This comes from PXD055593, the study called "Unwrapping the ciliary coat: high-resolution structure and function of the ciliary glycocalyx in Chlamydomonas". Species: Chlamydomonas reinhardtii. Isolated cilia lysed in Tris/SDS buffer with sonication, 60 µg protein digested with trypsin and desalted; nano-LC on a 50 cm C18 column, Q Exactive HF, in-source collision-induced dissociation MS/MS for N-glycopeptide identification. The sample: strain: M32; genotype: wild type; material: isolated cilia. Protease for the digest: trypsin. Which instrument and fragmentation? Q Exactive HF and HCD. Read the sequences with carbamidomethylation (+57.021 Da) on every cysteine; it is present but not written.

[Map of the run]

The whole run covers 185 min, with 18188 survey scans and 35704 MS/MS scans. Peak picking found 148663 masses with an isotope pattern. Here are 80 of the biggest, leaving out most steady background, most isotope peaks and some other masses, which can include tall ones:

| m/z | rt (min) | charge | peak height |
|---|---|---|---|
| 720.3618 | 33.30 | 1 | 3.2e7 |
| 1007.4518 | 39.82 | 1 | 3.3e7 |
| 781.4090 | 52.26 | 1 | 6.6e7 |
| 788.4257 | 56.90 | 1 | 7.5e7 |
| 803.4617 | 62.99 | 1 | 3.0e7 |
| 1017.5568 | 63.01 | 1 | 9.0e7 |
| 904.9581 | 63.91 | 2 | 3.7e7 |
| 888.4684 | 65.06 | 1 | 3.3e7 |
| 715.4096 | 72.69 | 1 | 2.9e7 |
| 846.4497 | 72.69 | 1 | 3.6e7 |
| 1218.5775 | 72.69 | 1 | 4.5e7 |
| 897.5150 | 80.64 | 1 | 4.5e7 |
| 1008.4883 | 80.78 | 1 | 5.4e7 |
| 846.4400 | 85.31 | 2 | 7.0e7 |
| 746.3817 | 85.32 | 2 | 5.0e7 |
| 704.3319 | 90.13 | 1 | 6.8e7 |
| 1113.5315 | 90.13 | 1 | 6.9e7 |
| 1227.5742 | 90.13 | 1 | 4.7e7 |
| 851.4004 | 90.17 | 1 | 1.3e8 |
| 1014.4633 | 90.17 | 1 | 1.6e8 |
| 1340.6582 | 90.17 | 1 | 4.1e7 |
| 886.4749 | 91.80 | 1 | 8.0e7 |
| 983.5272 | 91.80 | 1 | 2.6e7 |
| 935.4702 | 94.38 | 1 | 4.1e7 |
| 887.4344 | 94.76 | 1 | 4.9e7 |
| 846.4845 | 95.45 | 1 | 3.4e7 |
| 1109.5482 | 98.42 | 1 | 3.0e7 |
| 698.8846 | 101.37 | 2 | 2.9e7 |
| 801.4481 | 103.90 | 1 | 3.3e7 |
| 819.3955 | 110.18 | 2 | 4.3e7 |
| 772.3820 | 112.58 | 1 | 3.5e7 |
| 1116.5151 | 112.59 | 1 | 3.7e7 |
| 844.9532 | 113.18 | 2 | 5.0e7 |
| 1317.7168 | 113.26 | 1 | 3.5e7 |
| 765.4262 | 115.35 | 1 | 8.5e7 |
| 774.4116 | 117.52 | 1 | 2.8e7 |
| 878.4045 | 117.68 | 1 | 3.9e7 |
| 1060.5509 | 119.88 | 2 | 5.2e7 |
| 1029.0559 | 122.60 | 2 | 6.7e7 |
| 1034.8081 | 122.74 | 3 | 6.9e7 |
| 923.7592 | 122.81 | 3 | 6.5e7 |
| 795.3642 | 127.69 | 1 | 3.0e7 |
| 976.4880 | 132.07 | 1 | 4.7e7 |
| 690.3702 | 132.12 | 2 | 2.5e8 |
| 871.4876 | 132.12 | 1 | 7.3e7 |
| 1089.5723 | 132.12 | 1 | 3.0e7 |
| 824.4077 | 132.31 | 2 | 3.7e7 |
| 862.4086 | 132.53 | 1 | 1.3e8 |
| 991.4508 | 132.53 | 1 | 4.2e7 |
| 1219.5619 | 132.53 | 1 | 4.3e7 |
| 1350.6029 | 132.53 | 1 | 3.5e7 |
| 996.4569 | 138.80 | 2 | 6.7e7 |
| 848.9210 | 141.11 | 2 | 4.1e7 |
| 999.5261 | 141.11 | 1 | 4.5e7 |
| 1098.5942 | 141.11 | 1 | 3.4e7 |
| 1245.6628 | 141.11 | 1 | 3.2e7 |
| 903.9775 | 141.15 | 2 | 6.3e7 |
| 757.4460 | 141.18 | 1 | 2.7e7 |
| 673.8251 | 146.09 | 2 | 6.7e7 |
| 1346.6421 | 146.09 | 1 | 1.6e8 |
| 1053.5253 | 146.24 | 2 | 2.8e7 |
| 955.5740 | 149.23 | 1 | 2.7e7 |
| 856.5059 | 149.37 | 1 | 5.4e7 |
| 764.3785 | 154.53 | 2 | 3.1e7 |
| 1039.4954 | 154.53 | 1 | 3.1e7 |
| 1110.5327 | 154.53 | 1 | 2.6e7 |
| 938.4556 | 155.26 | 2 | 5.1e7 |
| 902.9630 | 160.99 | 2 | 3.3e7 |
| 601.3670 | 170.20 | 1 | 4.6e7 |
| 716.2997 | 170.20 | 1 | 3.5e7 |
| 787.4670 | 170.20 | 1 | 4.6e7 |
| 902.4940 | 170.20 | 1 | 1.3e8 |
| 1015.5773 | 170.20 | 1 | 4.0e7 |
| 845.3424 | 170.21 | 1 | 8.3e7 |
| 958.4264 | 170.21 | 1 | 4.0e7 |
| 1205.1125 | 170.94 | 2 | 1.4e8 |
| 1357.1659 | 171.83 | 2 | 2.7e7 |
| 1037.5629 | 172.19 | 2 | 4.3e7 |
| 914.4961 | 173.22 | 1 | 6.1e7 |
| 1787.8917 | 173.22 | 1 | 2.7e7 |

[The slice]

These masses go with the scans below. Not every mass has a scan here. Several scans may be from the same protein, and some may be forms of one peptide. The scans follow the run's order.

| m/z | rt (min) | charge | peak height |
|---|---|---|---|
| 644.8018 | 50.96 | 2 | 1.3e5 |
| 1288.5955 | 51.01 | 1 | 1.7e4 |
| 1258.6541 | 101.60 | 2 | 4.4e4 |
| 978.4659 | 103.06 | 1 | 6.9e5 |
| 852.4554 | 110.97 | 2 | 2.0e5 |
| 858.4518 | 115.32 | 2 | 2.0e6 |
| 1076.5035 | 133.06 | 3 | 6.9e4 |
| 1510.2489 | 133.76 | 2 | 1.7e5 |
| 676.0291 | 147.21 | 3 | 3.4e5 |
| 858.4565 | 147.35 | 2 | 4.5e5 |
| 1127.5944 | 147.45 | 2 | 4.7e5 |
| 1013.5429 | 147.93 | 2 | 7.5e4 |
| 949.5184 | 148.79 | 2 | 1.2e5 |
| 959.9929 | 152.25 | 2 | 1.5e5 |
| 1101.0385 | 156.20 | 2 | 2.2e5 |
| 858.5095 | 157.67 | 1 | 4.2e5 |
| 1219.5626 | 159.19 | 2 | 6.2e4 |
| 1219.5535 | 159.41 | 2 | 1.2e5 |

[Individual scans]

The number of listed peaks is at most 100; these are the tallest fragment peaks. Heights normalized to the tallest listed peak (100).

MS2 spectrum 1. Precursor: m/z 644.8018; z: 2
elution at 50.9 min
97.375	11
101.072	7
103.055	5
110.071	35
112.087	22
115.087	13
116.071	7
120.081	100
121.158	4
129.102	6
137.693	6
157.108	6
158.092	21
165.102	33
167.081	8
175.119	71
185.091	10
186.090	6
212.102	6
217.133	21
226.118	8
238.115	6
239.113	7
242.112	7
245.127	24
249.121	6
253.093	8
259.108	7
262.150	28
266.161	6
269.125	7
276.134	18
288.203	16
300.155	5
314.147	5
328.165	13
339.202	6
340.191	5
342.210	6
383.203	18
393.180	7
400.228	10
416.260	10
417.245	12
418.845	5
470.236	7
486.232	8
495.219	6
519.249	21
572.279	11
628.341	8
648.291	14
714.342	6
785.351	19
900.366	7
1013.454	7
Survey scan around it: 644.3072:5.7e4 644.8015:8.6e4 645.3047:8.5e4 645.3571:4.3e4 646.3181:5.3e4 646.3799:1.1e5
Fragment assignments: [(101.072, "imm(Q)"), (110.071, "imm(H)"), (112.087, "imm(R-NH3)"), (120.081, "imm(F)"), (157.108, "y(1)-H2O"), (158.092, "y(1)-NH3"), (175.119, "y(1)"), (245.127, "y(2)-NH3"), (253.093, "int(DH)"), (259.108, "b(2)-NH3"), (262.150, "y(2)"), (276.134, "b(2)"), (393.180, "y(7)++"), (486.232, "b(4)-H2O"), (495.219, "int(LDHE)"), (519.249, "y(5)"), (648.291, "y(6)"), (785.351, "y(7)"), (900.366, "y(8)"), (1013.454, "y(9)")]
Rank 1: FQLDHEAGESR (secure, 99%)
Protein: Uncharacterized protein (CHLRE_12g517050v5, A8J6A9)

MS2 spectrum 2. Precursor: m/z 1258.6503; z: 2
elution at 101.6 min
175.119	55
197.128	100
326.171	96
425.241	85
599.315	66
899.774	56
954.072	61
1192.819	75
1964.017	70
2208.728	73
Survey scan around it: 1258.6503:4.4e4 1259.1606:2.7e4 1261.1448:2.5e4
Fragment assignments: [(175.119, "y(1)"), (197.128, "b(2)"), (326.171, "b(3)"), (425.241, "b(4)"), (599.315, "y(5)"), (1964.017, "y(18)")]
Rank 1: PVEVAGTVSTFGQQSLSTKPTEPR (probable, 90%)
Protein: Uncharacterized protein (CHLRE_12g517050v5, A8J6A9)

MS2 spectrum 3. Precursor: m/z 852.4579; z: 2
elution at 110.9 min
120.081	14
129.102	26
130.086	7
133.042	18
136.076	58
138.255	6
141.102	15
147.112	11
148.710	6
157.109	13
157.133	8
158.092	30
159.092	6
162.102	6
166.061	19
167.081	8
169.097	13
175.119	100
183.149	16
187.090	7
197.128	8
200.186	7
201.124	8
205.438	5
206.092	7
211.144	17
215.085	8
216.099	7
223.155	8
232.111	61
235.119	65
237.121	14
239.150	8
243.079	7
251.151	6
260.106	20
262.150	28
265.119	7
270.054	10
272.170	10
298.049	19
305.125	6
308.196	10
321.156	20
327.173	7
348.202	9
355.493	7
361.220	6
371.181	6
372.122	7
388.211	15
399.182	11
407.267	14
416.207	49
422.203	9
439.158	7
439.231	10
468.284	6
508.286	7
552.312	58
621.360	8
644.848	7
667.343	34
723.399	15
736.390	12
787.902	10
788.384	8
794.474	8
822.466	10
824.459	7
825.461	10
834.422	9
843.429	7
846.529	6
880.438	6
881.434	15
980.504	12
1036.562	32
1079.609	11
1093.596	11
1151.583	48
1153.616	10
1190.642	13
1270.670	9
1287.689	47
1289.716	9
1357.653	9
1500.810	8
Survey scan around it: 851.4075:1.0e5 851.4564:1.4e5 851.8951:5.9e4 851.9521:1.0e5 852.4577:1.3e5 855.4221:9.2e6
Fragment assignments: [(133.042, "a(1)"), (136.076, "imm(Y)"), (157.109, "y(1)-H2O"), (158.092, "y(1)-NH3"), (175.119, "y(1)"), (183.149, "int(PL-CO)"), (211.144, "int(PL)"), (232.111, "a(2)"), (260.106, "b(2)"), (265.119, "int(TY)"), (308.196, "int(PPL)"), (321.156, "y(2)-NH3"), (388.211, "a(3)"), (399.182, "b(3)-NH3"), (407.267, "int(PPLV)"), (416.207, "b(3)"), (422.203, "y(3)-NH3"), (439.231, "y(3)"), (552.312, "y(4)"), (621.360, "int(PPLVVD)"), (667.343, "y(5)"), (723.399, "b(6)"), (794.474, "a(7)"), (822.466, "b(7)"), (843.429, "parent-NH3++"), (881.434, "y(7)"), (980.504, "y(8)"), (1036.562, "b(9)"), (1093.596, "y(9)"), (1151.583, "b(10)"), (1190.642, "y(10)"), (1270.670, "y(11)-NH3"), (1287.689, "y(11)")]
Rank 1: CVRPPLVVDDITYR at M+1 (secure, 99%)
Protein: 5-methyltetrahydropteroyltriglutamate--homocysteine S-methyltransferase (CHLRE_03g180750v5, A8JH37)

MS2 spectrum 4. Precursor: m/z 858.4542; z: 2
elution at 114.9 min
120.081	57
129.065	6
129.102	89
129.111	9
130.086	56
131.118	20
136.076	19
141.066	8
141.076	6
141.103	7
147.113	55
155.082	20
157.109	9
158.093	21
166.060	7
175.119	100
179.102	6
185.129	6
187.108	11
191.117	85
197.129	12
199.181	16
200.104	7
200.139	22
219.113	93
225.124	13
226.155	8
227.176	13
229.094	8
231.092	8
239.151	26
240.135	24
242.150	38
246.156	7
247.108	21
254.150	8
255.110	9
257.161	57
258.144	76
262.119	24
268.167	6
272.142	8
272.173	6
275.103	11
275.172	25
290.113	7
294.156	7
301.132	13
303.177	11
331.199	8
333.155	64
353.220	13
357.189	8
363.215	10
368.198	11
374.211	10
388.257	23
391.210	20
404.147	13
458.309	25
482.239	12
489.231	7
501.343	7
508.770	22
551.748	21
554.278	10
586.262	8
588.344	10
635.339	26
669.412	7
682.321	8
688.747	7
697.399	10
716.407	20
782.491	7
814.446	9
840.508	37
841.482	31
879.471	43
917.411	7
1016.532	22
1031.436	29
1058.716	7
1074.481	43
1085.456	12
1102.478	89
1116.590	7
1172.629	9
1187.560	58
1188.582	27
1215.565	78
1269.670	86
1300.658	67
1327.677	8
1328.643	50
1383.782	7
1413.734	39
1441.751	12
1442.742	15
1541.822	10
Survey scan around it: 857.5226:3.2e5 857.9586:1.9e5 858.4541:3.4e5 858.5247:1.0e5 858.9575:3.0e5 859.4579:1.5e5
Fragment assignments: [(129.102, "y(1)-H2O"), (130.086, "y(1)-NH3"), (136.076, "imm(Y)"), (147.113, "y(1)"), (247.108, "a(2)"), (257.161, "y(2)-H2O"), (258.144, "y(2)-NH3"), (275.103, "b(2)"), (275.172, "y(2)"), (388.257, "y(3)"), (404.147, "b(3)"), (501.343, "y(4)"), (551.748, "b(9)++"), (782.491, "y(7)-NH3"), (917.411, "b(7)"), (1031.436, "b(8)"), (1074.481, "a(9)"), (1085.456, "b(9)-NH3"), (1102.478, "b(9)"), (1215.565, "b(10)"), (1300.658, "a(11)"), (1328.643, "b(11)"), (1413.734, "a(12)"), (1441.751, "b(12)"), (1442.742, "b(12) 13C")]
Rank 1: [Gln->pyro-Glu]-QYEIDRENAILLQK (secure, 99%)
Protein: Uncharacterized protein (CHLRE_12g484900v5, A0A2K3D1R4)

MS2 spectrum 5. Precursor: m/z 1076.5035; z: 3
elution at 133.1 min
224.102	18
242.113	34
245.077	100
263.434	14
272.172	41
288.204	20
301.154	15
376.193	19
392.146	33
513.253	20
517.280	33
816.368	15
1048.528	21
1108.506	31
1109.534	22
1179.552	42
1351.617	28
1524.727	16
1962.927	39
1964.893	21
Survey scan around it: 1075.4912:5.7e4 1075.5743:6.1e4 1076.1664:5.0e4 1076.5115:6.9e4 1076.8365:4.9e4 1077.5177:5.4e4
Fragment assignments: [(224.102, "int(SPG-H2O)"), (242.113, "int(SPG)"), (245.077, "b(2)"), (376.193, "y(4)"), (392.146, "b(3)"), (513.253, "y(5)"), (517.280, "int(PGSFK)"), (1108.506, "y(10)"), (1179.552, "y(11)"), (1351.617, "y(13)"), (1962.927, "y(19)")]
Rank 1: DEFATPSPGSFKPASGWIGDAPTYSFHGGSR at M+1 (probable, 90%)
Protein: Uncharacterized protein (CHLRE_12g517050v5, A8J6A9)

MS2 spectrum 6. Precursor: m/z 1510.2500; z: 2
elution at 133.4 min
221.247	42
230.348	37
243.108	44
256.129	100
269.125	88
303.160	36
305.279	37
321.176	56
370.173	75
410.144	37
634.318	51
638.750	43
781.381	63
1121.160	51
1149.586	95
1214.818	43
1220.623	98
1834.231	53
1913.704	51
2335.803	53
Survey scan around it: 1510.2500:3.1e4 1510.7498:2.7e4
Fragment assignments: [(256.129, "int(PSA)"), (269.125, "int(PGN)"), (321.176, "y(3)"), (370.173, "int(PGNT)"), (634.318, "y(6)"), (781.381, "y(7)"), (1149.586, "y(11)"), (1220.623, "b(13)")]
Rank 1: GLPGNTPSALQSPGAGTYEAPSALFNQASSK at M+1 (uncertain, 50%); or GLPGN[Deamidated]TPSALQSPGAGTYEAPSALFNQASSK (outside chance, 10%); or anything else (uncertain, 40%)
Protein: Uncharacterized protein (CHLRE_12g517050v5, A8J6A9), if the peptide is right

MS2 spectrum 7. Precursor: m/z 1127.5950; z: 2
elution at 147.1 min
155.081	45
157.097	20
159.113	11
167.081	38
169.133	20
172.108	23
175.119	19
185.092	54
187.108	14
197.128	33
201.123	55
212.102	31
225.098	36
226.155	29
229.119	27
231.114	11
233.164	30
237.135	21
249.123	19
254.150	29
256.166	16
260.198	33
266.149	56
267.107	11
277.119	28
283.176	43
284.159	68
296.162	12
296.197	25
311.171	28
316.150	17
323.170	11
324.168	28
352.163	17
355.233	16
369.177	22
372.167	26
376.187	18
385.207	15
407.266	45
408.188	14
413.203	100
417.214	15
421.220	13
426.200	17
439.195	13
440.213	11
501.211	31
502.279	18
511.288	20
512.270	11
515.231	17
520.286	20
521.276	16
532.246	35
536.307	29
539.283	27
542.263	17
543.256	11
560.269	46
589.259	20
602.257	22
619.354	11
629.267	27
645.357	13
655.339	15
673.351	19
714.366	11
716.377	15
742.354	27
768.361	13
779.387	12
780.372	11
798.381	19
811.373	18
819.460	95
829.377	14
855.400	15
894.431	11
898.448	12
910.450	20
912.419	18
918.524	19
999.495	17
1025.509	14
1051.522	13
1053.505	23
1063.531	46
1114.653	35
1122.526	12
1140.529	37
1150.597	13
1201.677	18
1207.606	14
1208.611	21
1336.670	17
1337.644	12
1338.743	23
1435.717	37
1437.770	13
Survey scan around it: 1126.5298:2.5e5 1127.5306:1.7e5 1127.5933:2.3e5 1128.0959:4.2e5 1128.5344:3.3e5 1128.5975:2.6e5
Fragment assignments: [(201.123, "a(2)"), (212.102, "int(GPG)"), (229.119, "b(2)"), (254.150, "int(PGV)"), (260.198, "y(2)"), (266.149, "int(SPV-H2O)"), (284.159, "int(SPV)"), (296.197, "int(PVV)"), (311.171, "int(GPGV)"), (316.150, "int(SVE)"), (324.168, "int(VHS)"), (352.163, "int(DVH)"), (376.187, "int(VEF)"), (407.266, "y(3)"), (413.203, "int(PSVE)"), (417.214, "int(PGVY)"), (421.220, "int(VHSP)"), (439.195, "int(DVHS)"), (440.213, "b(5)"), (511.288, "a(6)"), (521.276, "b(6)-H2O"), (536.307, "y(4)"), (539.283, "b(6)"), (560.269, "int(PSVEF)"), (673.351, "int(PSVEFI)"), (819.460, "y(7)"), (898.448, "b(9)-H2O"), (918.524, "y(8)"), (1025.509, "a(10)"), (1053.505, "b(10)"), (1114.653, "y(10)"), (1122.526, "b(11)-H2O"), (1140.529, "b(11)"), (1201.677, "y(11)"), (1336.670, "b(13)"), (1338.743, "y(12)"), (1435.717, "b(14)")]
Rank 1: DIGPGVYDVHSPVVPSVEFIK (secure, 99%)
Protein: 5-methyltetrahydropteroyltriglutamate--homocysteine S-methyltransferase (CHLRE_03g180750v5, A8JH37)

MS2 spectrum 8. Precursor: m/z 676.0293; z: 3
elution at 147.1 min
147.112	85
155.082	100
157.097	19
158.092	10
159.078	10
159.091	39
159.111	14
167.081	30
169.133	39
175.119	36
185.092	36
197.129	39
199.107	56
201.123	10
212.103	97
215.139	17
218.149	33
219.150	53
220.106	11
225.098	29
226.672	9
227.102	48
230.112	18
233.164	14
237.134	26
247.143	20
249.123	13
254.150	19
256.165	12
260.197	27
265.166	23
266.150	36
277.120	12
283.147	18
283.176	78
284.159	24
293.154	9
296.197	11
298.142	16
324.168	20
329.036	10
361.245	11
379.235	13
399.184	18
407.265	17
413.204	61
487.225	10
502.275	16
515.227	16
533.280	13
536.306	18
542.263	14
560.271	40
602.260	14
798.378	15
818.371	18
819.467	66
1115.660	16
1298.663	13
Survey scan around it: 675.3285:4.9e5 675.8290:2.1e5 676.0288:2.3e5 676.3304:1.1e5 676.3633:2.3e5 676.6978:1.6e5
Compared with scan 7, the neutral mass is about 228.11 Da lighter. The peaks in common include that scan's y(2), y(3), y(4) and y(7). Moved by the same mass: scan 7's b(5) to 212.103 (b(3) here).
Fragment assignments: [(147.112, "y(1)"), (155.082, "b(2)"), (212.103, "b(3)"), (254.150, "int(PGV)"), (260.197, "y(2)"), (266.150, "int(SPV-H2O)"), (284.159, "int(SPV)"), (296.197, "int(PVV)"), (324.168, "int(VHS)"), (407.265, "y(3)"), (413.204, "b(8)++"), (515.227, "int(YDVH)"), (536.306, "y(4)"), (560.271, "int(PSVEF)"), (819.467, "y(7)")]
Rank 1: GPGVYDVHSPVVPSVEFIK (probable, 90%)
Protein: 5-methyltetrahydropteroyltriglutamate--homocysteine S-methyltransferase (CHLRE_03g180750v5, A8JH37)

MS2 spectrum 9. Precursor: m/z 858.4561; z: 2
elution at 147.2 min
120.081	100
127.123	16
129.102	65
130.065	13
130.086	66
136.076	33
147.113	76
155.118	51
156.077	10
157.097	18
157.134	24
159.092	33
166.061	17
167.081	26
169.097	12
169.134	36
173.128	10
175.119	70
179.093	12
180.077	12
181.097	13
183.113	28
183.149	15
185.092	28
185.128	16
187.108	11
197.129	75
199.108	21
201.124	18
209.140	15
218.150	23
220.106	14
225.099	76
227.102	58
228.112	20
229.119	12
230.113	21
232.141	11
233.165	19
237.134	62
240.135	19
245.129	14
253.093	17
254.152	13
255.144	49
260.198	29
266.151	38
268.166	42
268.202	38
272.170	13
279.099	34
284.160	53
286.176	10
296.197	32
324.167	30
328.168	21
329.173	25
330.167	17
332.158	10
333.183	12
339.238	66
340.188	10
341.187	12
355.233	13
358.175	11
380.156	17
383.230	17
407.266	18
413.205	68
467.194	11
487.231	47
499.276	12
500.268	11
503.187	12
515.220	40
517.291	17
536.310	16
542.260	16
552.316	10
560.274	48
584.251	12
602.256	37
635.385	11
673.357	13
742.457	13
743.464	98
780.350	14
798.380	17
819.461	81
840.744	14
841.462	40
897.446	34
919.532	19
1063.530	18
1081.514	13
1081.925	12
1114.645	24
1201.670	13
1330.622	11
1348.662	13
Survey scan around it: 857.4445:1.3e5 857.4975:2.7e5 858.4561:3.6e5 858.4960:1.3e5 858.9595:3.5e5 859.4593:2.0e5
Relative to scan 8, this peptide measures about 310.17 Da lighter. Recurring here: scan 8's y(1), y(2), y(3), y(4) and y(7).
Fragment assignments: [(120.081, "imm(F)"), (129.102, "y(1)-H2O"), (130.086, "y(1)-NH3"), (136.076, "imm(Y)"), (147.113, "y(1)"), (260.198, "y(2)"), (266.151, "int(SPV-H2O)"), (279.099, "b(2)"), (284.160, "int(SPV)"), (296.197, "int(PVV)"), (324.167, "int(VHS)"), (383.230, "int(SPVV)"), (407.266, "y(3)"), (413.205, "int(PSVE)"), (487.231, "a(4)"), (515.220, "b(4)"), (536.310, "y(4)"), (560.274, "int(PSVEF)"), (584.251, "b(5)-H2O"), (602.256, "b(5)"), (635.385, "y(5)"), (673.357, "int(PSVEFI)"), (798.380, "b(7)"), (819.461, "y(7)"), (897.446, "b(8)"), (1063.530, "b(10)-H2O"), (1081.514, "b(10)"), (1114.645, "y(10)"), (1201.670, "y(11)")]
Rank 1: YDVHSPVVPSVEFIK (secure, 99%)
Protein: 5-methyltetrahydropteroyltriglutamate--homocysteine S-methyltransferase (CHLRE_03g180750v5, A8JH37)

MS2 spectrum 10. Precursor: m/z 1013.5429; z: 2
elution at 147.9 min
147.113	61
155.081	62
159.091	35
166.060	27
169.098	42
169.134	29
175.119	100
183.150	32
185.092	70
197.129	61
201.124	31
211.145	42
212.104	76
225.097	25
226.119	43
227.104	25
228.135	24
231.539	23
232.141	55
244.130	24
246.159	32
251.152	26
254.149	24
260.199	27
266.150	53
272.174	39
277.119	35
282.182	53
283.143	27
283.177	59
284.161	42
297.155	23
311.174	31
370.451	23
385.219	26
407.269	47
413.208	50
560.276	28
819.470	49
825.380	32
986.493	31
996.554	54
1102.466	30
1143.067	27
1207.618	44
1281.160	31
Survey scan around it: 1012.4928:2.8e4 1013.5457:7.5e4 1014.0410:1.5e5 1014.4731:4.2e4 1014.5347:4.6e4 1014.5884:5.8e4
Same neutral mass as scan 8, at another charge. The peaks in common include scan 8's b(2), b(3), y(1), y(2), y(3) and y(7).
Fragment assignments: [(147.113, "y(1)"), (155.081, "b(2)"), (212.104, "b(3)"), (254.149, "int(PGV)"), (260.199, "y(2)"), (266.150, "int(SPV-H2O)"), (283.177, "a(4)"), (284.161, "int(SPV)"), (311.174, "b(4)"), (407.269, "y(3)"), (413.208, "int(PSVE)"), (560.276, "int(PSVEF)"), (819.470, "y(7)"), (825.380, "b(8)"), (1207.618, "b(12)")]
Rank 1: GPGVYDVHSPVVPSVEFIK (probable, 85%); or anything else (outside chance, 15%)
Protein: 5-methyltetrahydropteroyltriglutamate--homocysteine S-methyltransferase (CHLRE_03g180750v5, A8JH37)

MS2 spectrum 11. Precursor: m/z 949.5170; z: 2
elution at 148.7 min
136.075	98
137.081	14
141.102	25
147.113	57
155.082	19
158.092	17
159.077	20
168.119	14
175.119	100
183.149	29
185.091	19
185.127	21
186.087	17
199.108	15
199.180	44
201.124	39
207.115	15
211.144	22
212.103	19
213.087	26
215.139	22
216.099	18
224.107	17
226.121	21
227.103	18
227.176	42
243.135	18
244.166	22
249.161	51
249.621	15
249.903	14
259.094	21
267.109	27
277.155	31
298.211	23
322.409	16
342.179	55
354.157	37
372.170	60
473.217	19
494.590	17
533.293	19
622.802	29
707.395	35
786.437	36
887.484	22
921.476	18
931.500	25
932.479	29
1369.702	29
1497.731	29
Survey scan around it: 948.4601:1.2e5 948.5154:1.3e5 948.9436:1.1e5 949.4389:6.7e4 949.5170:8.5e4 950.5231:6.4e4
Fragment assignments: no ion series assigned
Rank 1: unassigned

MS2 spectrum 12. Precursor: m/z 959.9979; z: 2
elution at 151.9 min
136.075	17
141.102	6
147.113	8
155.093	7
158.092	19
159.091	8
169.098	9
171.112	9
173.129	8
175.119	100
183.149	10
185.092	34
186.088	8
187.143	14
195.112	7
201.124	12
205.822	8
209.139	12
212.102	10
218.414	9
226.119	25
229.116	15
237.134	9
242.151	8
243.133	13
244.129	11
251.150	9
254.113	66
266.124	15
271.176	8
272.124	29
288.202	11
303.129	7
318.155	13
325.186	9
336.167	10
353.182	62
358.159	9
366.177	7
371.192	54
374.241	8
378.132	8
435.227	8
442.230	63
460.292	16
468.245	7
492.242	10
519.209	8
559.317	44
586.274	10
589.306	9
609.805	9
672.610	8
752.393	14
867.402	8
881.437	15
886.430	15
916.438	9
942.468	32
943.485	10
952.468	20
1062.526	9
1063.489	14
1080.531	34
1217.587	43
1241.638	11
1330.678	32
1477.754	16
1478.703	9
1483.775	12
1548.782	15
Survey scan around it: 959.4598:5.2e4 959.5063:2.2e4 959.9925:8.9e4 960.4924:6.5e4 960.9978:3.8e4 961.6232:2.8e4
Fragment assignments: [(136.075, "imm(Y)"), (158.092, "y(1)-NH3"), (171.112, "int(VA)"), (175.119, "y(1)"), (185.092, "b(2)"), (244.129, "a(3)"), (251.150, "int(LH)"), (254.113, "b(3)-H2O"), (266.124, "int(HQ)"), (271.176, "y(2)-NH3"), (272.124, "b(3)"), (288.202, "y(2)"), (353.182, "b(4)-H2O"), (371.192, "b(4)"), (442.230, "b(5)"), (460.292, "y(4)"), (752.393, "y(6)"), (881.437, "y(7)"), (952.468, "y(8)"), (1062.526, "y(9)-H2O"), (1080.531, "y(9)"), (1217.587, "y(10)"), (1330.678, "y(11)"), (1477.754, "y(12)"), (1548.782, "y(13)")]
Rank 1: [Acetyl]-AASVAFLHQAEYEATLR (probable, 90%)
Protein: Cyclic nucleotide-binding domain-containing protein (CHLRE_12g553900v5, A0A2K3D5Y0)

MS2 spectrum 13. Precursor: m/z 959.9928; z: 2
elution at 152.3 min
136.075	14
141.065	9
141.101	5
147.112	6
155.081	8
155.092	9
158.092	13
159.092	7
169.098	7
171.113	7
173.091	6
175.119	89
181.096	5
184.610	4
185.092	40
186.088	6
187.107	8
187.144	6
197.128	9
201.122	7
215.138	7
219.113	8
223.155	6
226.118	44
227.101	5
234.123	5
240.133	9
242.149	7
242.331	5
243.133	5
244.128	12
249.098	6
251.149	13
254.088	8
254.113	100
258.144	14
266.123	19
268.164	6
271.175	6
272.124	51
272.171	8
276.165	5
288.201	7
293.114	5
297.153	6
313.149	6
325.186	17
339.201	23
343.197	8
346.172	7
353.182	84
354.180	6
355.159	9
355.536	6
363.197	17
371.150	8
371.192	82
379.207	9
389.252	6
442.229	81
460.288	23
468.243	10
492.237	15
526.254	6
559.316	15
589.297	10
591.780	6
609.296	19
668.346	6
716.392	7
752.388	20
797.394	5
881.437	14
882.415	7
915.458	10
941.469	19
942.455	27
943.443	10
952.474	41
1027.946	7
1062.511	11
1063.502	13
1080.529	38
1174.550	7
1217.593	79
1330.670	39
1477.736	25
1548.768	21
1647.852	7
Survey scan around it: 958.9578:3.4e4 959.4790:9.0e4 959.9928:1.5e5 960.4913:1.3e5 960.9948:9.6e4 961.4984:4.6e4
Same precursor as scan 12 and at about the same time. The peaks in common include scan 12's y(6), y(7), y(8), y(9), y(10), y(11), y(12) and y(13).
Fragment assignments: [(136.075, "imm(Y)"), (155.081, "int(AT-H2O)"), (158.092, "y(1)-NH3"), (169.098, "int(SV-H2O)"), (171.113, "int(VA)"), (173.091, "int(AT)"), (175.119, "y(1)"), (185.092, "b(2)"), (187.107, "int(SV)"), (187.144, "int(TL-CO)"), (197.128, "int(TL-H2O)"), (215.138, "int(TL)"), (219.113, "int(AF)"), (223.155, "int(LH-CO)"), (240.133, "int(ASV-H2O)"), (244.128, "a(3)"), (251.149, "int(LH)"), (254.113, "b(3)-H2O"), (258.144, "int(ASV)"), (266.123, "int(HQ)"), (271.175, "y(2)-NH3"), (272.124, "b(3)"), (288.201, "y(2)"), (293.114, "int(EY)"), (343.197, "a(4)"), (353.182, "b(4)-H2O"), (371.192, "b(4)"), (379.207, "int(LHQ)"), (389.252, "y(3)"), (442.229, "b(5)"), (460.288, "y(4)"), (589.297, "b(6)"), (609.296, "y(10)++"), (752.388, "y(6)"), (881.437, "y(7)"), (952.474, "y(8)"), (1062.511, "y(9)-H2O"), (1063.502, "y(9)-NH3"), (1080.529, "y(9)"), (1217.593, "y(10)"), (1330.670, "y(11)"), (1477.736, "y(12)"), (1548.768, "y(13)"), (1647.852, "y(14)")]
Rank 1: [Acetyl]-AASVAFLHQAEYEATLR (secure, 99%)
Protein: Cyclic nucleotide-binding domain-containing protein (CHLRE_12g553900v5, A0A2K3D5Y0)

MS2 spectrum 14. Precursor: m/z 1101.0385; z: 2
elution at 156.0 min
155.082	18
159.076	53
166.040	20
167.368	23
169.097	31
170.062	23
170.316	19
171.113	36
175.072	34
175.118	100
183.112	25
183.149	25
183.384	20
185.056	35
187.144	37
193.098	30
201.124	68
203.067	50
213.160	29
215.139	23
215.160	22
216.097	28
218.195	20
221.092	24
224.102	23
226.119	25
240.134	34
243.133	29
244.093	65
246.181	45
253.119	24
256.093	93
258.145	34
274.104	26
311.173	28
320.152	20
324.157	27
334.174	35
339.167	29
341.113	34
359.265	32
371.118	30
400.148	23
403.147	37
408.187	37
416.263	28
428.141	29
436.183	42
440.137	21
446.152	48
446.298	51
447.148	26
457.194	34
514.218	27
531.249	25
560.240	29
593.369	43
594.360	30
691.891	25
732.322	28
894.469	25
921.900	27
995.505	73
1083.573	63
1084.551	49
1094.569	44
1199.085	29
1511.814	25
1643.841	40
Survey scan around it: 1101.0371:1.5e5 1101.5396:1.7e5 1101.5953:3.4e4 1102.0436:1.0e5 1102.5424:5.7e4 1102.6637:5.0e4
Fragment assignments: [(175.072, "a(2)"), (185.056, "b(2)-H2O"), (203.067, "b(2)"), (216.097, "int(SGA)"), (240.134, "int(GIS-H2O)"), (244.093, "int(ADG)"), (246.181, "y(2)"), (256.093, "b(3)-H2O"), (258.145, "int(GIS)"), (274.104, "b(3)"), (334.174, "int(GYL)"), (359.265, "y(3)"), (371.118, "b(4)-H2O"), (403.147, "int(TADD)"), (428.141, "b(5)-H2O"), (446.152, "b(5)"), (446.298, "y(4)"), (593.369, "y(5)"), (995.505, "y(9)"), (1094.569, "y(10)")]
Rank 1: DSADGISGAGYLVTADDFSLVK (probable, 90%)
Protein: EML-like second beta-propeller domain-containing protein (CHLRE_06g303400v5, A0A2K3DR49)

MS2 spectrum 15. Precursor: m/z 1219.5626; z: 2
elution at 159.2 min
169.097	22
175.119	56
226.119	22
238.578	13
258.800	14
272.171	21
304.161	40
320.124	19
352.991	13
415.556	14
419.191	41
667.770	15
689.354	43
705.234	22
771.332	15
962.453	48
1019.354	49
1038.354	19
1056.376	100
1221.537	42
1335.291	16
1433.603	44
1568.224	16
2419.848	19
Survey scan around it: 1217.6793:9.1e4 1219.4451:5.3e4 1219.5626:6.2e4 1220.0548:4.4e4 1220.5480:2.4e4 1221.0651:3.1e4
Fragment assignments: [(175.119, "y(1)"), (304.161, "b(3)"), (320.124, "int(GFD)"), (419.191, "b(4)"), (689.354, "y(6)"), (962.453, "y(9)"), (1221.537, "y(12)"), (1433.603, "y(14)")]
Rank 1: VGFDVMGIWPDGSDGTDVNSVDR (probable, 90%)
Protein: EML-like second beta-propeller domain-containing protein (CHLRE_06g303400v5, A0A2K3DR49)

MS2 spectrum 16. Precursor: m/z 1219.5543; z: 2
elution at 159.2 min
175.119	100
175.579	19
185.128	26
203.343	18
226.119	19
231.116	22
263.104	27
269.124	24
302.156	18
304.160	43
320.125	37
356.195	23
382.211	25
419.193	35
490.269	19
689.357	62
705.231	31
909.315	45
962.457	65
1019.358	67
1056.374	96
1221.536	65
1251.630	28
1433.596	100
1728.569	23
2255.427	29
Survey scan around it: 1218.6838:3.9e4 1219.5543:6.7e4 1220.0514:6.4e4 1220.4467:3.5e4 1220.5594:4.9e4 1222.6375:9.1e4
The same precursor as scan 15 and at about the same time. Shared peaks include that scan's b(4), y(1), y(6), y(9) and y(12).
Fragment assignments: [(175.119, "y(1)"), (231.116, "int(VM)"), (263.104, "int(FD)"), (302.156, "int(MGI)"), (320.125, "int(GFD)"), (419.193, "b(4)"), (689.357, "y(6)"), (962.457, "y(9)"), (1221.536, "y(12)")]
Rank 1: VGFDVMGIWPDGSDGTDVNSVDR (probable, 90%)
Protein: EML-like second beta-propeller domain-containing protein (CHLRE_06g303400v5, A0A2K3DR49)

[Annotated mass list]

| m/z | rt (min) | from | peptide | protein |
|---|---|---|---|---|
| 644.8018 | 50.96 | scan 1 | FQLDHEAGESR | Uncharacterized protein (A8J6A9) |
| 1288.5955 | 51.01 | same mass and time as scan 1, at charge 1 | FQLDHEAGESR | Uncharacterized protein (A8J6A9) |
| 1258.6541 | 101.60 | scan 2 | PVEVAGTVSTFGQQSLSTKPTEPR | Uncharacterized protein (A8J6A9) |
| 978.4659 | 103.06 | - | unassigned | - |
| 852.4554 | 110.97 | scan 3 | CVRPPLVVDDITYR at M+1 | 5-methyltetrahydropteroyltriglutamate--homocysteine S-methyltransferase (A8JH37) |
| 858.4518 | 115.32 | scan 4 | [Gln->pyro-Glu]-QYEIDRENAILLQK | Uncharacterized protein (A0A2K3D1R4) |
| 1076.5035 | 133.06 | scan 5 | DEFATPSPGSFKPASGWIGDAPTYSFHGGSR at M+1 | Uncharacterized protein (A8J6A9) |
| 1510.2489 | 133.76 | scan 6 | GLPGNTPSALQSPGAGTYEAPSALFNQASSK at M+1 (only a guess) | Uncharacterized protein (A8J6A9), if the peptide is right |
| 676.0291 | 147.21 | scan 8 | GPGVYDVHSPVVPSVEFIK | 5-methyltetrahydropteroyltriglutamate--homocysteine S-methyltransferase (A8JH37) |
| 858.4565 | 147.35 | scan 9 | YDVHSPVVPSVEFIK | 5-methyltetrahydropteroyltriglutamate--homocysteine S-methyltransferase (A8JH37) |
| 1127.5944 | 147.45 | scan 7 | DIGPGVYDVHSPVVPSVEFIK | 5-methyltetrahydropteroyltriglutamate--homocysteine S-methyltransferase (A8JH37) |
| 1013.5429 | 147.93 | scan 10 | GPGVYDVHSPVVPSVEFIK | 5-methyltetrahydropteroyltriglutamate--homocysteine S-methyltransferase (A8JH37) |
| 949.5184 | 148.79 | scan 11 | unassigned | - |
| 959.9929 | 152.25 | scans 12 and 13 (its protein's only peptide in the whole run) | [Acetyl]-AASVAFLHQAEYEATLR | Cyclic nucleotide-binding domain-containing protein (A0A2K3D5Y0) (rests on one peptide) |
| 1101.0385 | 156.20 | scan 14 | DSADGISGAGYLVTADDFSLVK | EML-like second beta-propeller domain-containing protein (A0A2K3DR49) |
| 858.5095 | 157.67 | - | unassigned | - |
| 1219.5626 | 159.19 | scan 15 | VGFDVMGIWPDGSDGTDVNSVDR | EML-like second beta-propeller domain-containing protein (A0A2K3DR49) |
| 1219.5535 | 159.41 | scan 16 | VGFDVMGIWPDGSDGTDVNSVDR | EML-like second beta-propeller domain-containing protein (A0A2K3DR49) |

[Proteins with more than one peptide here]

- Scans 1, 2 and 5: 3 peptides of Uncharacterized protein (CHLRE_12g517050v5, A8J6A9). These scans cover residues 2-25, 82-92 and 155-185 of its 310 residues. Scan 6 may belong here too.
- Scans 3, 7, 8, 9 and 10: 4 peptides of 5-methyltetrahydropteroyltriglutamate--homocysteine S-methyltransferase (CHLRE_03g180750v5, A8JH37). These scans cover residues 535-548 and 704-724 of its 815 residues.
- Scans 14, 15 and 16: 2 peptides of EML-like second beta-propeller domain-containing protein (CHLRE_06g303400v5, A0A2K3DR49). These scans cover residues 1327-1349 and 1378-1399 of its 1749 residues.